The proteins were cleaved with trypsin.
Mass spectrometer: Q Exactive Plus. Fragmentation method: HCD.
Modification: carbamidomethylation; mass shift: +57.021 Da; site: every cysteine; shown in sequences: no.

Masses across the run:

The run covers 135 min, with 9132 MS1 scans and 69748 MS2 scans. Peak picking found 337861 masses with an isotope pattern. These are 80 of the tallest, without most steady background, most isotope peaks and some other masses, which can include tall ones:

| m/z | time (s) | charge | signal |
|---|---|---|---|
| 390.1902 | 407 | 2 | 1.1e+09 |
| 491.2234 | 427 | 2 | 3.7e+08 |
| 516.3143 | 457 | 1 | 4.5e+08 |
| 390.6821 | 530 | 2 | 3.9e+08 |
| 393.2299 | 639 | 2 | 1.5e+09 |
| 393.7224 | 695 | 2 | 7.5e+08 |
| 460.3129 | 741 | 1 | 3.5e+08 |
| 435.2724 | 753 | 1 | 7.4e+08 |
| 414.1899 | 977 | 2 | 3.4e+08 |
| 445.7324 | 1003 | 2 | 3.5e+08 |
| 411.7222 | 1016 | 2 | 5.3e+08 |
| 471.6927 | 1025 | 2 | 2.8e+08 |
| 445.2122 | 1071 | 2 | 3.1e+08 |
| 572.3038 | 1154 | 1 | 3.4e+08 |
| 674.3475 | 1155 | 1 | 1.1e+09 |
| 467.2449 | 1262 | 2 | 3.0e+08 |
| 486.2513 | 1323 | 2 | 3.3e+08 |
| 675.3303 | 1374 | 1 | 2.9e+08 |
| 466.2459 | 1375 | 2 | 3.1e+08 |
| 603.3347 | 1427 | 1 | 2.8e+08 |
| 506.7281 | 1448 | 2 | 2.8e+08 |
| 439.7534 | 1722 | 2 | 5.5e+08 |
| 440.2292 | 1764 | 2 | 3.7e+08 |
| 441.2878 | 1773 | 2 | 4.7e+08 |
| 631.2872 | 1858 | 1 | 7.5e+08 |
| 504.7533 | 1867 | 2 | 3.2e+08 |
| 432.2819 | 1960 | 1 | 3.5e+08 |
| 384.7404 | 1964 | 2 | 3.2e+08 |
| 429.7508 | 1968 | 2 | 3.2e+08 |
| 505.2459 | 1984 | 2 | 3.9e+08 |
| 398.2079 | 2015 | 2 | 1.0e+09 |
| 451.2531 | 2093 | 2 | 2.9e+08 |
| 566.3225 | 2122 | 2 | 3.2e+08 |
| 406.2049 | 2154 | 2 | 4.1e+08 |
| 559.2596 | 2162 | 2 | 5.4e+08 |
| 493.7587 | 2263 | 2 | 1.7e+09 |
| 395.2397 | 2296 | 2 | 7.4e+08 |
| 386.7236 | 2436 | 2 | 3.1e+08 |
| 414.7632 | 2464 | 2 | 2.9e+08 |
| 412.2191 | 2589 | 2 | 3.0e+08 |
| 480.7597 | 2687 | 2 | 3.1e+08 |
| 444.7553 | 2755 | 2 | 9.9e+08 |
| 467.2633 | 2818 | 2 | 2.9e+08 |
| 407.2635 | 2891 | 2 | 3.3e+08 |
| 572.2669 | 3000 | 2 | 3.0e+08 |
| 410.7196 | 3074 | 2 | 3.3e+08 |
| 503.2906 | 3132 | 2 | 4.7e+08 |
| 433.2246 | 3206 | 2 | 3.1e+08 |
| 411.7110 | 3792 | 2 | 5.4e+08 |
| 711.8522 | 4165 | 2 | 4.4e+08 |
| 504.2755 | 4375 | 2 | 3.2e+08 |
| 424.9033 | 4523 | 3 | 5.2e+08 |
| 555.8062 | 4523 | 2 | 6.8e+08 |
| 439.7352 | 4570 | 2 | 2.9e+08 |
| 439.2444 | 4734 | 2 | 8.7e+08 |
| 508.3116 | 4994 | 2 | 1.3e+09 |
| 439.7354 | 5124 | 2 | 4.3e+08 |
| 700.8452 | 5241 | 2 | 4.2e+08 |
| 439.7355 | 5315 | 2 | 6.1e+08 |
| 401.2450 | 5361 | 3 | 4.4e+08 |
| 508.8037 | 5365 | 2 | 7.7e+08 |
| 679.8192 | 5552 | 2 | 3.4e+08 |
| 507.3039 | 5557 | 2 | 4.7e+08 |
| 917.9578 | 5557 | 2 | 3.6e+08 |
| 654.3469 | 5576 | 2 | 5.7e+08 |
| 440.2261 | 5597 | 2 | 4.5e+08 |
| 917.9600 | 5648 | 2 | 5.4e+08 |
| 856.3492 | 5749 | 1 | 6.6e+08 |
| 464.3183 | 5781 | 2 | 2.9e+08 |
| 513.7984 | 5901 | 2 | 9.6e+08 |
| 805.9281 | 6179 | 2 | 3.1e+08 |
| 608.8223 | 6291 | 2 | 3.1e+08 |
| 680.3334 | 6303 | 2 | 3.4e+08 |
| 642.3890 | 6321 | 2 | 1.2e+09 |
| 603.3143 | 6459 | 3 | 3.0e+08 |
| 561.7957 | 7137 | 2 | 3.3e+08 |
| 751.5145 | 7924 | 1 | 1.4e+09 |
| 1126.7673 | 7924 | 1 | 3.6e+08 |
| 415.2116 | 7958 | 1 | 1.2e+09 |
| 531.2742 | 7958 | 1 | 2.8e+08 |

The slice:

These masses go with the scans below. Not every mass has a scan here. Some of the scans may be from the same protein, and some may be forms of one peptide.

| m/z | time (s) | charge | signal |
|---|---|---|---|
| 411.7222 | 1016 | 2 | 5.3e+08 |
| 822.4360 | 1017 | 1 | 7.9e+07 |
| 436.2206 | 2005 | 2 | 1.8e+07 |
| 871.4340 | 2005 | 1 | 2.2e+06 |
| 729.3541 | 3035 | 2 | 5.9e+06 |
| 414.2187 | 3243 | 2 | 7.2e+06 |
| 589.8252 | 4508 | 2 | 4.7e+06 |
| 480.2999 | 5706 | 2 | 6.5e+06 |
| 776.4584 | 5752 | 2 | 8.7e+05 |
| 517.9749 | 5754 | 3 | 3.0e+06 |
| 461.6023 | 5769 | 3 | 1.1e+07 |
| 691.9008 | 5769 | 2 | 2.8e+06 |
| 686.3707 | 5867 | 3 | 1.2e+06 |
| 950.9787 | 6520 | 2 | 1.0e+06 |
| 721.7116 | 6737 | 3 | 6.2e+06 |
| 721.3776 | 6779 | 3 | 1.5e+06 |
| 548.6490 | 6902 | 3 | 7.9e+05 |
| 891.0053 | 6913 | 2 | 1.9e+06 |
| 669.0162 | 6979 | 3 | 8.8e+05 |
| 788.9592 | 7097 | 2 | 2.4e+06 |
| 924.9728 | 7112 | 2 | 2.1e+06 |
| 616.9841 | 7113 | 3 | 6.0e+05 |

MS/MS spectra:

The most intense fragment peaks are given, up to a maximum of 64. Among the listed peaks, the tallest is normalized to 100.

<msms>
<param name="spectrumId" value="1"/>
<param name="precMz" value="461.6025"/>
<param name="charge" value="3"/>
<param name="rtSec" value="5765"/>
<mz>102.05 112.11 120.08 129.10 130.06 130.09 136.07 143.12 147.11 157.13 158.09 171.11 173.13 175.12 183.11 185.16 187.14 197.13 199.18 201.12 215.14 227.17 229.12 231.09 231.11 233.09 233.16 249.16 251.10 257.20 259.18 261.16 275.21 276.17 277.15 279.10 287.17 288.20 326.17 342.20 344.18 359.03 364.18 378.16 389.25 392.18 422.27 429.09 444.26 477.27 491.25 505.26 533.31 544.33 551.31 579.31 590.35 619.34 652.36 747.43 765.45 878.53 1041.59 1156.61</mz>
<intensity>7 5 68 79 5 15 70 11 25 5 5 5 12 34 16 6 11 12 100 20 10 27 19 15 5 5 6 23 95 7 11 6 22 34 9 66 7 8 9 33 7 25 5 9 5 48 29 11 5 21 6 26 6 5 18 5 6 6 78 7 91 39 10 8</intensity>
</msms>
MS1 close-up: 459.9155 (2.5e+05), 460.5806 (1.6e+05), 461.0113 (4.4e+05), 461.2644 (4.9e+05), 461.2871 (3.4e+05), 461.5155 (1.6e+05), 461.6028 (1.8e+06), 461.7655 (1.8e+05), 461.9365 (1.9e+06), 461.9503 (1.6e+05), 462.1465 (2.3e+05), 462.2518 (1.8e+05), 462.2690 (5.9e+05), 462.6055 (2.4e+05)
Putative peptide: IIDYIITEFKK, probability 0.99
Peak labels: E immonium at 102.05, F immonium at 120.08, y1-H2O at 129.10, y1-NH3 at 130.09, Y immonium at 136.07, y1 at 147.11, int IT-CO at 187.14, int IT-H2O at 197.13, a2 at 199.18, int ID-CO at 201.12, int IT at 215.14, b2 at 227.17, int ID at 229.12, int YI-CO at 249.16, int DY-CO at 251.10, y2-H2O at 257.20, y2 at 275.21, int FK at 276.17, int YI at 277.15, int DY at 279.10, int ITE-H2O at 326.17, b3 at 342.20, int ITE at 344.18, int TEF at 378.16, int IDY at 392.18, y3 at 422.27, a4 at 477.27, int ITEF at 491.25, b4 at 505.26, y4-H2O at 533.31, y4 at 551.31, y5 at 652.36, y6-H2O at 747.43, y6 at 765.45, y7 at 878.53, y8 at 1041.59, y9 at 1156.61

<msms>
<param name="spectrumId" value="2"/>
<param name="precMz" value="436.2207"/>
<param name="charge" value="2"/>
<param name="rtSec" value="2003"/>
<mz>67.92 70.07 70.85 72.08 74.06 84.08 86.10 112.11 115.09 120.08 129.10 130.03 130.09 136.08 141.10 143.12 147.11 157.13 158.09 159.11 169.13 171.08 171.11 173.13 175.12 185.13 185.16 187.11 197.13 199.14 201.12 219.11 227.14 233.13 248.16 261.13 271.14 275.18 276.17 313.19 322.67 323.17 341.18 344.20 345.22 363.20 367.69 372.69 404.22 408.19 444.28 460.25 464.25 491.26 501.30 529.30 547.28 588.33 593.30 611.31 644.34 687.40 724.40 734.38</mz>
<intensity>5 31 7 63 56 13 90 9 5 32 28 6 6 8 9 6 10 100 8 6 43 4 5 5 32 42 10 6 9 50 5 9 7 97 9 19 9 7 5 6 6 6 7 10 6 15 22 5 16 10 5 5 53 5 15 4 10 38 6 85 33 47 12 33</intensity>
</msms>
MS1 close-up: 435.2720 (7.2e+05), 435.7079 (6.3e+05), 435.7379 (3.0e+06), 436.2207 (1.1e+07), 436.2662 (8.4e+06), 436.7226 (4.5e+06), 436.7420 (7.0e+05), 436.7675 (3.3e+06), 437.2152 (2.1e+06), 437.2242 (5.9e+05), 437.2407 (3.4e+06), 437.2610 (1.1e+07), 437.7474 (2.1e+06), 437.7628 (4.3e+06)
Putative peptide: M[Oxidation]LFTSTR, probability 0.99
Peak labels: T immonium at 74.06, L/I immonium at 86.10, F immonium at 120.08, y1-NH3 at 158.09, y1 at 175.12, b2-CH4SO at 197.13, a2 at 233.13, b2 at 261.13, y2 at 276.17, b3-CH4SO at 344.20, y3 at 363.20, prec-CH4SO²⁺ at 404.22, b3 at 408.19, y4 at 464.25, y5-H2O at 593.30, y5 at 611.31, y6 at 724.40

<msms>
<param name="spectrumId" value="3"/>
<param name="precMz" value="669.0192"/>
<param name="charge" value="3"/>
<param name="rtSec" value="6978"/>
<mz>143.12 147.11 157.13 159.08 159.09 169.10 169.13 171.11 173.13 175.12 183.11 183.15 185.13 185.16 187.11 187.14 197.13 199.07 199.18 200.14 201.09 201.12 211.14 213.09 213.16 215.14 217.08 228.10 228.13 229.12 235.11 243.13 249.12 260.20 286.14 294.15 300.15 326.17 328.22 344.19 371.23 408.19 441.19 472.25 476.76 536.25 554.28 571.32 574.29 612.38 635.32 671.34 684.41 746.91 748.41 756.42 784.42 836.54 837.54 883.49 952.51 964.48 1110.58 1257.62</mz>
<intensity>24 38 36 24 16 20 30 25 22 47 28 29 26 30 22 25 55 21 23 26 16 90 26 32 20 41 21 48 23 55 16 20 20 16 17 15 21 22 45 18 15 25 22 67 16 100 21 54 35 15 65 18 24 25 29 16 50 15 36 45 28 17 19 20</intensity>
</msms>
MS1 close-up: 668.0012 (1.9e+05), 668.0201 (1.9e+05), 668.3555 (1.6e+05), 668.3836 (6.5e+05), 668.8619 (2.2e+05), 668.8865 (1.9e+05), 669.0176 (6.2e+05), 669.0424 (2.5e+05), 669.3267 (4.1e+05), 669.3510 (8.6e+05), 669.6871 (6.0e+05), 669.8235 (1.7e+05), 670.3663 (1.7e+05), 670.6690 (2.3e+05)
Putative peptide: LPDFTPLVSASEIVGANM[Oxidation]K, probability 0.90
Peak labels: y1 at 147.11, a2 at 183.15, b2 at 211.14, int VGA at 228.13, y2 at 294.15, b3 at 326.17, y3-CH4SO at 344.19, y3 at 408.19, y5-CH4SO at 472.25, y5 at 536.25, y6-CH4SO at 571.32, b5 at 574.29, y6 at 635.32, b6 at 671.34, y7 at 748.41, a7 at 756.42, b7 at 784.42, b8 at 883.49, b9-H2O at 952.51, y9 at 964.48, b11-H2O at 1110.58, b12 at 1257.62

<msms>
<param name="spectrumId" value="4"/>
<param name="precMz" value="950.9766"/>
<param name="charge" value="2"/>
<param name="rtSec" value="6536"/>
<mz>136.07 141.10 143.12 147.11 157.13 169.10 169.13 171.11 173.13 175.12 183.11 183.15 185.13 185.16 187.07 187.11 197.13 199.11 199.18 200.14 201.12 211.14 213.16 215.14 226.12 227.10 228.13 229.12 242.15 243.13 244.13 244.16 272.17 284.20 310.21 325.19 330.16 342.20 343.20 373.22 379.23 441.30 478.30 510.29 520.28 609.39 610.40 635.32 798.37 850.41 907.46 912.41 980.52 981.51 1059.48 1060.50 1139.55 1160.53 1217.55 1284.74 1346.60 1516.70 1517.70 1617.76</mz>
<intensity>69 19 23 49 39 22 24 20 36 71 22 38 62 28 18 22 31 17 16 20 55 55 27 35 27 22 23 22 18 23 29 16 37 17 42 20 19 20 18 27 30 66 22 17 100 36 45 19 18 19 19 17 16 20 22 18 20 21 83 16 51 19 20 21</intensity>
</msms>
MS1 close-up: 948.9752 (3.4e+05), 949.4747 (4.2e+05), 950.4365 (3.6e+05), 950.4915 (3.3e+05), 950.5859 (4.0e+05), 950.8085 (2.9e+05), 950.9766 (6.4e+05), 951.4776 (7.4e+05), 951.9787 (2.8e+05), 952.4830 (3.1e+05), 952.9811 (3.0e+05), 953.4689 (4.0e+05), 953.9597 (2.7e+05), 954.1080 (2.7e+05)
Putative peptide: ALVTGLEGTFNYN[Deamidated]FTPR, probability 0.99
Peak labels: Y immonium at 136.07, a2 at 157.13, y1 at 175.12, b2 at 185.13, y2 at 272.17, b3 at 284.20, y3 at 373.22, y4 at 520.28, y5 at 635.32, y6 at 798.37, y7 at 912.41, y8 at 1059.48, y9 at 1160.53, y10 at 1217.55, y11 at 1346.60, y13 at 1516.70, y13 M+1 at 1517.70, y14 at 1617.76

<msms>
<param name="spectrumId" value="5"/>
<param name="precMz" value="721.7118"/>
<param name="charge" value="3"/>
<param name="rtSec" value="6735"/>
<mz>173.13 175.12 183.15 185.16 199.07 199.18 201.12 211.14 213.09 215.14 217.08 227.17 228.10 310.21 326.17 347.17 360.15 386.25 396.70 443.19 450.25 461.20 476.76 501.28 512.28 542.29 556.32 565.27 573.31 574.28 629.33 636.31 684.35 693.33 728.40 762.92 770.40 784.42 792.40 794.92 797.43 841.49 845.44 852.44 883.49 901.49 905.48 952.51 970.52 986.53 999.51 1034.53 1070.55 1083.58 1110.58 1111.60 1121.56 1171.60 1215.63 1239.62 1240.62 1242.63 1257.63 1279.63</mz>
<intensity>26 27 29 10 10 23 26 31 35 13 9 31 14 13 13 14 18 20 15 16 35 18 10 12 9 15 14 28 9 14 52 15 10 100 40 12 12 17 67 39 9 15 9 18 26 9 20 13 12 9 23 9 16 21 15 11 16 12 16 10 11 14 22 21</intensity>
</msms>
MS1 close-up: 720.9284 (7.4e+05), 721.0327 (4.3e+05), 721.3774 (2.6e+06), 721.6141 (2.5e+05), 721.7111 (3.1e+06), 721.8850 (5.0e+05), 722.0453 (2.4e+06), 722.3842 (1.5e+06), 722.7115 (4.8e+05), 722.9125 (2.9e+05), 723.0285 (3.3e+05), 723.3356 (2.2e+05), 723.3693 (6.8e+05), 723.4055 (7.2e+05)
Putative peptide: LPDFTPLVSASEIVGAN[Deamidated]M[Oxidation]KR as its M+1 isotope, probability 0.35; or anything else, probability 0.65
Peak labels: y1 at 175.12, a2 at 183.15, int SE-H2O at 199.07, b2 at 211.14, int PD at 213.09, int SE at 217.08, int PLV at 310.21, b3 at 326.17, y6²⁺ at 347.17, int PDF at 360.15, y3-CH4SO at 386.25, y7²⁺ at 396.70, y3 at 450.25, int PDFT at 461.20, y4-CH4SO at 501.28, y4 at 565.27, b5 at 574.28, y6-CH4SO at 629.33, y5 at 636.31, y6 at 693.33, y7-CH4SO at 728.40, y15-CH4SO²⁺ at 762.92, b7 at 784.42, y7 at 792.40, y15²⁺ at 794.92, y8-CH4SO at 841.49, y16²⁺ at 845.44, b8 at 883.49, y8 at 905.48, b9-H2O at 952.51, b9 at 970.52, y9 at 1034.53, b11-H2O at 1110.58, y10 at 1121.56, y12-CH4SO at 1215.63, b12-H2O at 1239.62, b12-H2O M+1 at 1240.62, b12 at 1257.63, y12 at 1279.63

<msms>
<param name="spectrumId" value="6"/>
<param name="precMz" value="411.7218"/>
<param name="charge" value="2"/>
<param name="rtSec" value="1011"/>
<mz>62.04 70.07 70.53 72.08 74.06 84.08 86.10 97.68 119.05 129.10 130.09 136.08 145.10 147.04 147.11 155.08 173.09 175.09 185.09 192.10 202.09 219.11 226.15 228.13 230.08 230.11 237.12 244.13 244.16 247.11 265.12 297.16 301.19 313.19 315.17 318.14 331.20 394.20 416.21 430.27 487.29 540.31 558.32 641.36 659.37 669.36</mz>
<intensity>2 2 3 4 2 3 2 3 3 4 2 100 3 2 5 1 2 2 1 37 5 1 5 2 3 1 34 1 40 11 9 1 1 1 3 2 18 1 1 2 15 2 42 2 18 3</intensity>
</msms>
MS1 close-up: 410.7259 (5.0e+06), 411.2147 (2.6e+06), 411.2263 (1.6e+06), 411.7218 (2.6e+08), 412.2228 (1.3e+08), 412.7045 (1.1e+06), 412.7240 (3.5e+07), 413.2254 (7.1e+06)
Putative peptide: YTAGVSPK, probability 0.99
Peak labels: P immonium at 70.07, V immonium at 72.08, T immonium at 74.06, K-NH3 immonium at 84.08, y1-H2O at 129.10, y1-NH3 at 130.09, Y immonium at 136.08, int TA-CO at 145.10, y1 at 147.11, int TA-H2O at 155.08, int TA at 173.09, int SP at 185.09, y2-H2O at 226.15, int AGV at 228.13, int TAG at 230.11, a2 at 237.12, int GVS at 244.13, y2 at 244.16, b2-H2O at 247.11, b2 at 265.12, y3-H2O at 313.19, int AGVS at 315.17, b3-H2O at 318.14, y3 at 331.20, y4 at 430.27, y5 at 487.29, y6-H2O at 540.31, y6 at 558.32, y7-H2O at 641.36, y7 at 659.37

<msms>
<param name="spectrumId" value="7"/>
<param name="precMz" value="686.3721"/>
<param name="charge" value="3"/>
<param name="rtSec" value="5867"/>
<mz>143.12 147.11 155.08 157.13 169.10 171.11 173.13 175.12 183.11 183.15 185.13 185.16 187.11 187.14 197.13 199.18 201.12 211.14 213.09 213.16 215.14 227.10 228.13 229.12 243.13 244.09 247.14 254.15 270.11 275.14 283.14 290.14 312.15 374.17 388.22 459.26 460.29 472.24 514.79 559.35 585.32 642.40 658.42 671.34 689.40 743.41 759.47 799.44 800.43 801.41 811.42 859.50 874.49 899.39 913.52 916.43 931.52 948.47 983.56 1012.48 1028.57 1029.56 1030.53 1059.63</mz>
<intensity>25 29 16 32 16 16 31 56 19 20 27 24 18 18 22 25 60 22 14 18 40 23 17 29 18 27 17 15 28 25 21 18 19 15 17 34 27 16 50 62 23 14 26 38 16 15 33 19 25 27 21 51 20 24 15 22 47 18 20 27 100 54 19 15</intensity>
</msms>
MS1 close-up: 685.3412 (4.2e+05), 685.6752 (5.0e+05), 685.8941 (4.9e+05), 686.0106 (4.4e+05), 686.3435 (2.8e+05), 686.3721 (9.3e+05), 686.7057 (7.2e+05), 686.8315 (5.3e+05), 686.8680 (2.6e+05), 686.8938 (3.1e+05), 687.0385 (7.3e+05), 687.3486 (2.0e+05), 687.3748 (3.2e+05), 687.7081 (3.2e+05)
Putative peptide: LN[Deamidated]KDIPEFAPGDTVVVSVR, probability 0.90
Peak labels: y1 at 175.12, a2 at 201.12, b2 at 229.12, int PGD at 270.11, int PEF at 374.17, y4 at 460.29, b4 at 472.24, y10²⁺ at 514.79, y5 at 559.35, b5 at 585.32, y6 at 658.42, y7 at 759.47, b7 at 811.42, y8 at 874.49, y9-H2O at 913.52, y9 at 931.52, y10 at 1028.57

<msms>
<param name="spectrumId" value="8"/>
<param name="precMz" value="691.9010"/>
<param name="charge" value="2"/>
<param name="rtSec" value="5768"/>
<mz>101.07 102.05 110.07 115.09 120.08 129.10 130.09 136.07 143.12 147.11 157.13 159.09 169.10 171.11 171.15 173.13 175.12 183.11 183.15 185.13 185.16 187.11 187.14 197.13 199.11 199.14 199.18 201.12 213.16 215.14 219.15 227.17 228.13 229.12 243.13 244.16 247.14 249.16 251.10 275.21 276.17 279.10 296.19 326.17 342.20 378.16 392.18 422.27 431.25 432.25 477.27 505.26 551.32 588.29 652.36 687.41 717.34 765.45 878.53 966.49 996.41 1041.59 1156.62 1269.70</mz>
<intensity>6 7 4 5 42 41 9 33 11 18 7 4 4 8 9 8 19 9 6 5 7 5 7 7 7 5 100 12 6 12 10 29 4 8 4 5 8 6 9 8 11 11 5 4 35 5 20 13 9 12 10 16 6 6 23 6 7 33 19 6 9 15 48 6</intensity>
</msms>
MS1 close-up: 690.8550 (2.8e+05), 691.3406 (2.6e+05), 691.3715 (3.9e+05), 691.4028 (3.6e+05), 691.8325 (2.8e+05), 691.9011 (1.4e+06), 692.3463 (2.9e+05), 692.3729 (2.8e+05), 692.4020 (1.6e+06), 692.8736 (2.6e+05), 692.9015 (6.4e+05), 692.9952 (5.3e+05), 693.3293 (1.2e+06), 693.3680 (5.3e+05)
Same neutral mass as scan 1, at another charge and at about the same time. Shared peaks include scan 1's y2, y3, y4, y5, y6, y7, y8 and y9.
Putative peptide: IIDYIITEFKK, probability 0.99
Peak labels: E immonium at 102.05, F immonium at 120.08, y1-H2O at 129.10, y1-NH3 at 130.09, Y immonium at 136.07, y1 at 147.11, int IT-CO at 187.14, int IT-H2O at 197.13, a2 at 199.18, int ID-CO at 201.12, int IT at 215.14, b2 at 227.17, int ID at 229.12, int DY-CO at 251.10, y2 at 275.21, int FK at 276.17, int DY at 279.10, b3 at 342.20, int TEF at 378.16, int IDY at 392.18, y3 at 422.27, a4 at 477.27, b4 at 505.26, y4 at 551.32, y5 at 652.36, y6 at 765.45, y7 at 878.53, y8 at 1041.59, y9 at 1156.62, y10 at 1269.70

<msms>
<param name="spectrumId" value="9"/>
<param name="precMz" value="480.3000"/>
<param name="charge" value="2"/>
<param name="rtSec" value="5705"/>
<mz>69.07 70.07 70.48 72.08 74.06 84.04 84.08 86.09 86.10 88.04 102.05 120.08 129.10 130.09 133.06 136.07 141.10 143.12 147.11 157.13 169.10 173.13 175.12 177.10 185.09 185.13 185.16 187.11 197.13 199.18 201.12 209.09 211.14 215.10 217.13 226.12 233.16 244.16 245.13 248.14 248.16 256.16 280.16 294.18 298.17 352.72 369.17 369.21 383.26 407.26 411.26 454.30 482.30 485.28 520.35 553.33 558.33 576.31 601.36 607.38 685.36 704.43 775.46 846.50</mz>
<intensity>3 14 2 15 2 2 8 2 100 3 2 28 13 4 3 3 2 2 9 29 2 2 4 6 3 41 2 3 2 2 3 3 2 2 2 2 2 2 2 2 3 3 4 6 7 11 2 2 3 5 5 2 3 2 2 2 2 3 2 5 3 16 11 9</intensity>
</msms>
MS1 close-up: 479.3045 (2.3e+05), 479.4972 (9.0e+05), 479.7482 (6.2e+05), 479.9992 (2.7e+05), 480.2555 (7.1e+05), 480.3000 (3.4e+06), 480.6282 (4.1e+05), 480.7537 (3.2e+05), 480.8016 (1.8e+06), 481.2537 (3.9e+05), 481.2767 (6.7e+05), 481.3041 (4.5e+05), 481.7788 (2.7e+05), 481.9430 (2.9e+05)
Putative peptide: IAAPSLLFK, probability 0.99
Peak labels: P immonium at 70.07, K-NH3 immonium at 84.08, L/I immonium at 86.10, F immonium at 120.08, y1-H2O at 129.10, y1-NH3 at 130.09, int AP-CO at 141.10, y1 at 147.11, a2 at 157.13, int AP at 169.10, int SL-CO at 173.13, int PS at 185.09, b2 at 185.13, int SL at 201.12, b3 at 256.16, int PSL-H2O at 280.16, y2 at 294.18, int PSL at 298.17, y6²⁺ at 352.72, int APSL at 369.21, y3 at 407.26, int PSLL at 411.26, y4 at 520.35, b6 at 553.33, y5 at 607.38, y6 at 704.43, y7 at 775.46, y8 at 846.50

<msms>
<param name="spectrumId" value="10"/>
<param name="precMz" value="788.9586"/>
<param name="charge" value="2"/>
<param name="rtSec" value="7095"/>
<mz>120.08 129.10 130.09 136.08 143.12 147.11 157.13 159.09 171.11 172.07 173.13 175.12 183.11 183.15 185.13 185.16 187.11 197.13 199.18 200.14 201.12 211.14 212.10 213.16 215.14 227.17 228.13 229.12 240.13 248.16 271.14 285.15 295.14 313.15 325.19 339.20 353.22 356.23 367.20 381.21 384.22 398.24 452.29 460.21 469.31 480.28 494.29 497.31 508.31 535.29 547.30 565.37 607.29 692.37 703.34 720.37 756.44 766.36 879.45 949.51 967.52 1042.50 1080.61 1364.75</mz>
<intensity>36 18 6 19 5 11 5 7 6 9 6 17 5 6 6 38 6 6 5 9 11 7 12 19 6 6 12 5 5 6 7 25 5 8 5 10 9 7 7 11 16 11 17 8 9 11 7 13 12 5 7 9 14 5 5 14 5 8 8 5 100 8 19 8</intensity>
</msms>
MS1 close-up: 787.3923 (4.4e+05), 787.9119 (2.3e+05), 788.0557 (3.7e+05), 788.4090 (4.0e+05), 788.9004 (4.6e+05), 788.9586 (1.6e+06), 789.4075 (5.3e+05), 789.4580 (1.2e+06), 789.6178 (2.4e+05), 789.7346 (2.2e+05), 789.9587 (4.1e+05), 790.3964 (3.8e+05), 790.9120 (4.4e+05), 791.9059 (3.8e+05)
Putative peptide: LVGNLIPNTFFITK, probability 0.99
Peak labels: F immonium at 120.08, y1-H2O at 129.10, y1-NH3 at 130.09, y1 at 147.11, int GN at 172.07, int IP-CO at 183.15, a2 at 185.16, int IT-H2O at 197.13, int LI-CO at 199.18, int NL-CO at 200.14, int IP at 211.14, int PN at 212.10, b2 at 213.16, int IT at 215.14, int LI at 227.17, int NL at 228.13, y2 at 248.16, int VGN at 271.14, int GNL at 285.15, int PNT-H2O at 295.14, int PNT at 313.15, int IPN at 325.19, a4 at 356.23, b4-NH3 at 367.20, b4 at 384.22, int GNLI at 398.24, int PNTF at 460.21, a5 at 469.31, b5-NH3 at 480.28, b5 at 497.31, y4 at 508.31, int PNTFF at 607.29, int PNTFFI at 720.37, y8-H2O at 949.51, y8 at 967.52, y9 at 1080.61, y12 at 1364.75

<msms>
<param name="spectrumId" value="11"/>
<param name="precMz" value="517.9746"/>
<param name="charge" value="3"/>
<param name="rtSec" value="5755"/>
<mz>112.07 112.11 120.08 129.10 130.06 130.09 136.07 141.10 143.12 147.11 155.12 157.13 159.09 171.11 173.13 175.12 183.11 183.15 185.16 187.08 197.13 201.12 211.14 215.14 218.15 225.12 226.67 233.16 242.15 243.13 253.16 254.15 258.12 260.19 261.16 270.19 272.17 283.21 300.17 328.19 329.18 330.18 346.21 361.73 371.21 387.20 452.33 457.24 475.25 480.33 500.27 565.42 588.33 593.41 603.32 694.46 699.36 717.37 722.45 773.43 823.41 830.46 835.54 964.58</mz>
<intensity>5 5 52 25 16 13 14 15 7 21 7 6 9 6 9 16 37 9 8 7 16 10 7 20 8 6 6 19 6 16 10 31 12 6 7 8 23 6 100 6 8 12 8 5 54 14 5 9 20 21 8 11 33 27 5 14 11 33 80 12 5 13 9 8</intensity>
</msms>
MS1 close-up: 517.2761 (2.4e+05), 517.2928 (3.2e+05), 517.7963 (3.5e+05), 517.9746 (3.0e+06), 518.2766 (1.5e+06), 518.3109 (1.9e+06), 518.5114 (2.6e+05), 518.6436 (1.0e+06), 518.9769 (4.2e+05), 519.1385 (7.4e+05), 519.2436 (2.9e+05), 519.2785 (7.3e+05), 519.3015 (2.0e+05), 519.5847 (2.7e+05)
Putative peptide: LRPLLEIEIEQAK, probability 0.99
Peak labels: y1-H2O at 129.10, y1-NH3 at 130.09, y1 at 147.11, b3-H2O²⁺ at 175.12, y2-NH3 at 201.12, y2 at 218.15, b2-NH3 at 253.16, b2 at 270.19, y3-H2O at 328.19, y3-NH3 at 329.18, y3 at 346.21, b6²⁺ at 361.73, a4 at 452.33, y4-H2O at 457.24, y4 at 475.25, b4 at 480.33, a5 at 565.42, y5 at 588.33, b5 at 593.41, a6 at 694.46, y6-H2O at 699.36, y6 at 717.37, b6 at 722.45, y7 at 830.46, b7 at 835.54, b8 at 964.58

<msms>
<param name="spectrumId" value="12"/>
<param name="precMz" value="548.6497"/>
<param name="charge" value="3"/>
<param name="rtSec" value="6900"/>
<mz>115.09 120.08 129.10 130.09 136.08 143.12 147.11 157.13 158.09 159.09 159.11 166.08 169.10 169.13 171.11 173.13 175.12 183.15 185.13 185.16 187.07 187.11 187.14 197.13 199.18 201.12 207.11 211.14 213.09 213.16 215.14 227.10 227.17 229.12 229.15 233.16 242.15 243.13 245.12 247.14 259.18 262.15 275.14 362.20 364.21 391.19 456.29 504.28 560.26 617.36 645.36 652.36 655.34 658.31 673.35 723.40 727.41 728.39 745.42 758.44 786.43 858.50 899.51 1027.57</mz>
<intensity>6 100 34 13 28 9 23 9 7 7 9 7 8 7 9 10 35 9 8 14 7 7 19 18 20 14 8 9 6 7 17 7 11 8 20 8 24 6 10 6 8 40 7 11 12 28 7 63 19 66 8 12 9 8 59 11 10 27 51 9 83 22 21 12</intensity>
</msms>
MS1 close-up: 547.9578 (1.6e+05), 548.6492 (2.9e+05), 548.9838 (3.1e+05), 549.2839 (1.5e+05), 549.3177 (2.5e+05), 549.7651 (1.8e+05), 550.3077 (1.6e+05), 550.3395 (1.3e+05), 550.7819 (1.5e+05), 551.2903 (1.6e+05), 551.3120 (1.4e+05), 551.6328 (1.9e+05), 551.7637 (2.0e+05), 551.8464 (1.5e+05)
Putative peptide: KGSTGELLLQLLESR, probability 0.99
Peak labels: y1-NH3 at 158.09, b2-NH3 at 169.10, y1 at 175.12, int GE at 187.07, int LL-CO at 199.18, b5-H2O²⁺ at 207.11, int EL-CO at 215.14, int LL at 227.17, int LQ at 242.15, int EL at 243.13, y2-NH3 at 245.12, y2 at 262.15, y6-H2O²⁺ at 364.21, y3 at 391.19, y4 at 504.28, b6 at 560.26, y5 at 617.36, a7 at 645.36, b7-H2O at 655.34, b7 at 673.35, y6-H2O at 727.41, y6-NH3 at 728.39, y6 at 745.42, a8 at 758.44, b8 at 786.43, y7 at 858.50, b9 at 899.51, b10 at 1027.57

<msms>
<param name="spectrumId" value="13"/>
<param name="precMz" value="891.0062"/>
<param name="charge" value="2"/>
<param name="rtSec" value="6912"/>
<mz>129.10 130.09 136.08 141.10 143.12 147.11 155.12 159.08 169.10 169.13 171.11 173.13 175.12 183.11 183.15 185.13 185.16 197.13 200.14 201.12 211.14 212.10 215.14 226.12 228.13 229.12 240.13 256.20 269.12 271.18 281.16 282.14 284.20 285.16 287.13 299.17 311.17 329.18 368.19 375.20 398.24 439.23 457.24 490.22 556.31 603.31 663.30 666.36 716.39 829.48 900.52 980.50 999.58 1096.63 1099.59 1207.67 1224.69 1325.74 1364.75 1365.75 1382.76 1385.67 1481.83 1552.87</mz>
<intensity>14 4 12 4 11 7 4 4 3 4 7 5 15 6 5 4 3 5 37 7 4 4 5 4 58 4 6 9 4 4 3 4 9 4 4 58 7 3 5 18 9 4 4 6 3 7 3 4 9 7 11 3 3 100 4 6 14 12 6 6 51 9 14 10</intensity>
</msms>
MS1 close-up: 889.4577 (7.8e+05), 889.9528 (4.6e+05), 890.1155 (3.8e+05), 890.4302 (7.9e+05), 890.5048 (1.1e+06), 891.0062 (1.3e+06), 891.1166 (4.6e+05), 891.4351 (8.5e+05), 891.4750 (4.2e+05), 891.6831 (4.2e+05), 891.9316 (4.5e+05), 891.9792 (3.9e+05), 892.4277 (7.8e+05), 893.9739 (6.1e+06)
Putative peptide: NIAVGTQPVALLLDAER as its M+1 isotope, probability 0.99
Peak labels: int AV-CO at 143.12, int GT at 159.08, int PV-CO at 169.13, int AV at 171.11, y1 at 175.12, int IA at 185.13, int PV at 197.13, a2 at 200.14, int LD-CO at 201.12, int QP at 226.12, b2 at 228.13, int LD at 229.12, a3 at 271.18, b3-H2O at 281.16, b3-NH3 at 282.14, int IAV at 284.20, y2-NH3 at 287.13, b3 at 299.17, int AVGT at 329.18, y3 at 375.20, b4 at 398.24, y4 at 490.22, b6 at 556.31, y5 at 603.31, b7-H2O at 666.36, y6 at 716.39, y7 at 829.48, y8 at 900.52, y9 at 999.58, y10 at 1096.63, y11-NH3 at 1207.67, y11 at 1224.69, y12 at 1325.74, y13-H2O at 1364.75, y13-H2O M+1 at 1365.75, y13 at 1382.76, y14 at 1481.83, y15 at 1552.87

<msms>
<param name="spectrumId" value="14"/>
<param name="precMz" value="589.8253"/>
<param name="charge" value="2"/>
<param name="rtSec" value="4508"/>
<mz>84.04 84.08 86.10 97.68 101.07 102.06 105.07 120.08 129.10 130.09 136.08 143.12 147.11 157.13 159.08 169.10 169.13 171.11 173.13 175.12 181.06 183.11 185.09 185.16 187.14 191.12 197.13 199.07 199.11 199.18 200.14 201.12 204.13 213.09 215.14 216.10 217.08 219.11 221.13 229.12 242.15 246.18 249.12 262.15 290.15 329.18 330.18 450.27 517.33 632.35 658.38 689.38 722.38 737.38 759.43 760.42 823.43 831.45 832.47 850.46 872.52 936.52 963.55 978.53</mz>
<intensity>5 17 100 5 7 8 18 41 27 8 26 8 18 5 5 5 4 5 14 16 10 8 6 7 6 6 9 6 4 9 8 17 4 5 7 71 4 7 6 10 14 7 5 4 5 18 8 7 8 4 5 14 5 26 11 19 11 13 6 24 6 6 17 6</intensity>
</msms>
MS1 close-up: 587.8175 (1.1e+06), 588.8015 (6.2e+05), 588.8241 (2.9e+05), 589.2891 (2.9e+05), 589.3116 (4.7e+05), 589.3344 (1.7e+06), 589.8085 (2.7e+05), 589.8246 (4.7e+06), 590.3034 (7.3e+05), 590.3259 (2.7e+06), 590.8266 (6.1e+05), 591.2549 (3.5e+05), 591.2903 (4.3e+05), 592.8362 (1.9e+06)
Putative peptide: SQILGTQ[Deamidated]GFVK, probability 0.95
Peak labels: Q-NH3 immonium at 84.04, K-NH3 immonium at 84.08, L/I immonium at 86.10, Q immonium at 101.07, F immonium at 120.08, y1-H2O at 129.10, y1-NH3 at 130.09, int LG-CO at 143.12, y1 at 147.11, int GT at 159.08, int LG at 171.11, b2-NH3 at 199.07, b2 at 216.10, int QI at 242.15, y2 at 246.18, b3 at 329.18, y4 at 450.27, y7 at 737.38, y8 at 850.46, y9 at 963.55

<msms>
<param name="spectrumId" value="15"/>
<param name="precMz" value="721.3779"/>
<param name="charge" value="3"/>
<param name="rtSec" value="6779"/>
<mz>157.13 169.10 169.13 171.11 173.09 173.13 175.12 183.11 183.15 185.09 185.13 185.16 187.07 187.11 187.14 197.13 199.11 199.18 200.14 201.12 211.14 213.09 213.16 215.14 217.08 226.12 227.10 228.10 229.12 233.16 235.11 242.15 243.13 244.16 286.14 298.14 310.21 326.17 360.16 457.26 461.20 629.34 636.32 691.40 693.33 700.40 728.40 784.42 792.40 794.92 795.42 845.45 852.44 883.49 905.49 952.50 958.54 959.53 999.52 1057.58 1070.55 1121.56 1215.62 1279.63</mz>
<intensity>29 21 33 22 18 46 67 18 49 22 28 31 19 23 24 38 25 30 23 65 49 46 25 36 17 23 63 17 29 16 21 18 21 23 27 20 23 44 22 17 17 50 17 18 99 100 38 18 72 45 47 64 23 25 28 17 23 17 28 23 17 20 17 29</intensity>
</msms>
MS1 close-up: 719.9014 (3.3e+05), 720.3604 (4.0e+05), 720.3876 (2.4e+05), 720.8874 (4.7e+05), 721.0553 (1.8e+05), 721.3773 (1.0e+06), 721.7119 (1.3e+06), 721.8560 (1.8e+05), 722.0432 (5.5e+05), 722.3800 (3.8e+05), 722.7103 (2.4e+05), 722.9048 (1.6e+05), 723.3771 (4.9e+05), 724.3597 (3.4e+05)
Against scan 3, the neutral mass is about 157.08 Da heavier. Recurring here: that scan's b2, b3, b7 and b8. Moved by the same mass: that scan's y5 to 693.33 (y6 here), y6 to 792.40 (y7 here), y7 to 905.49 (y8 here), y9 to 1121.56 (y10 here).
Putative peptide: LPDFTPLVSASEIVGAN[Deamidated]M[Oxidation]KR, probability 0.95
Peak labels: y1 at 175.12, a2 at 183.15, b2 at 211.14, int PLV at 310.21, b3 at 326.17, int PDFT at 461.20, y6-CH4SO at 629.34, y5 at 636.32, y6 at 693.33, y7-CH4SO at 728.40, b7 at 784.42, y7 at 792.40, y15²⁺ at 794.92, y15²⁺ M+1 at 795.42, y16²⁺ at 845.45, b8 at 883.49, y8 at 905.49, b9-H2O at 952.50, y10 at 1121.56, y12 at 1279.63

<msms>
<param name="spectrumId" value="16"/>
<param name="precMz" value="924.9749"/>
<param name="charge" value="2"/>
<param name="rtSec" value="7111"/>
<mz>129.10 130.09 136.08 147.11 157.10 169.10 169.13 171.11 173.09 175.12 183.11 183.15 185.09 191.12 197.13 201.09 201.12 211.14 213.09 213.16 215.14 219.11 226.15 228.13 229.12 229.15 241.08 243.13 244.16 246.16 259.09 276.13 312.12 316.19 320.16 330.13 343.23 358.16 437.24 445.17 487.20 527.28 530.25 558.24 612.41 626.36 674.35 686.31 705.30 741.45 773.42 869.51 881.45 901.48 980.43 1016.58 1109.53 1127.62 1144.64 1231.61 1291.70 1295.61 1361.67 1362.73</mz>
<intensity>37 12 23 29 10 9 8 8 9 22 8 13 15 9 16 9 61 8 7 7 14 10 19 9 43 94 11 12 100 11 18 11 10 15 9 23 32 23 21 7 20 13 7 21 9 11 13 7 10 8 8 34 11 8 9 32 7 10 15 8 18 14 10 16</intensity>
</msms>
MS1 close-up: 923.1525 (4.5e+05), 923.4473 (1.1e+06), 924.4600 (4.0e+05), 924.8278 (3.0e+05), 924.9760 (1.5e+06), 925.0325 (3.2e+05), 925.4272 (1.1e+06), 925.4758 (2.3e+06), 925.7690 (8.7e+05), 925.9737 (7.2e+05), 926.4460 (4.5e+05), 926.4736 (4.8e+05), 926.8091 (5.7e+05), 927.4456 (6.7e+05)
Putative peptide: DLEEAFQFGAEGLVVPK, probability 0.99
Peak labels: y1-H2O at 129.10, y1-NH3 at 130.09, y1 at 147.11, int VP-CO at 169.13, int GL at 171.11, int EA-CO at 173.09, int AF-CO at 191.12, int VP at 197.13, int EA at 201.09, a2 at 201.12, int LV at 213.16, int LE-CO at 215.14, int AF at 219.11, y2-H2O at 226.15, b2 at 229.12, int EE-H2O at 241.08, int LE at 243.13, y2 at 244.16, int EE at 259.09, int FQ at 276.13, int EEA-H2O at 312.12, int EEA at 330.13, y3 at 343.23, b3 at 358.16, b4 at 487.20, b5 at 558.24, y6 at 612.41, b6 at 705.30, y7 at 741.45, y9 at 869.51, b8 at 980.43, y10 at 1016.58, y11-NH3 at 1127.62, y11 at 1144.64, y12 at 1291.70, y13 at 1362.73

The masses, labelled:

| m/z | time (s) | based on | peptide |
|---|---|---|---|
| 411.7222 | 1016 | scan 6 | YTAGVSPK |
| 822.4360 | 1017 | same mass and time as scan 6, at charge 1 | YTAGVSPK |
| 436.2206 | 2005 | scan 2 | M[Oxidation]LFTSTR |
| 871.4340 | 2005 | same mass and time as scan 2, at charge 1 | M[Oxidation]LFTSTR |
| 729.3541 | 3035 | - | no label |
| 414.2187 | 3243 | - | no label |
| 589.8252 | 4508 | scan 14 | SQILGTQ[Deamidated]GFVK |
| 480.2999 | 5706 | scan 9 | IAAPSLLFK |
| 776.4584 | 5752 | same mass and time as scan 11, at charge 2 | LRPLLEIEIEQAK |
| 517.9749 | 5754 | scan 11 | LRPLLEIEIEQAK |
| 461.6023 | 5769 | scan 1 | IIDYIITEFKK |
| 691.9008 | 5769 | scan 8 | IIDYIITEFKK |
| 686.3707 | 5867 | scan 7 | LN[Deamidated]KDIPEFAPGDTVVVSVR |
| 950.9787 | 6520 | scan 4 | ALVTGLEGTFNYN[Deamidated]FTPR |
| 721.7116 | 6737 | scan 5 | LPDFTPLVSASEIVGAN[Deamidated]M[Oxidation]KR as its M+1 isotope (only a guess) |
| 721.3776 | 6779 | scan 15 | LPDFTPLVSASEIVGAN[Deamidated]M[Oxidation]KR |
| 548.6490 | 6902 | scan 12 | KGSTGELLLQLLESR |
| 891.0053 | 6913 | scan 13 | NIAVGTQPVALLLDAER as its M+1 isotope |
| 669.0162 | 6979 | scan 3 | LPDFTPLVSASEIVGANM[Oxidation]K |
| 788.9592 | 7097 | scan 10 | LVGNLIPNTFFITK |
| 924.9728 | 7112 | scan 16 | DLEEAFQFGAEGLVVPK |
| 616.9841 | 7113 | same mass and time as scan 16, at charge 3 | DLEEAFQFGAEGLVVPK |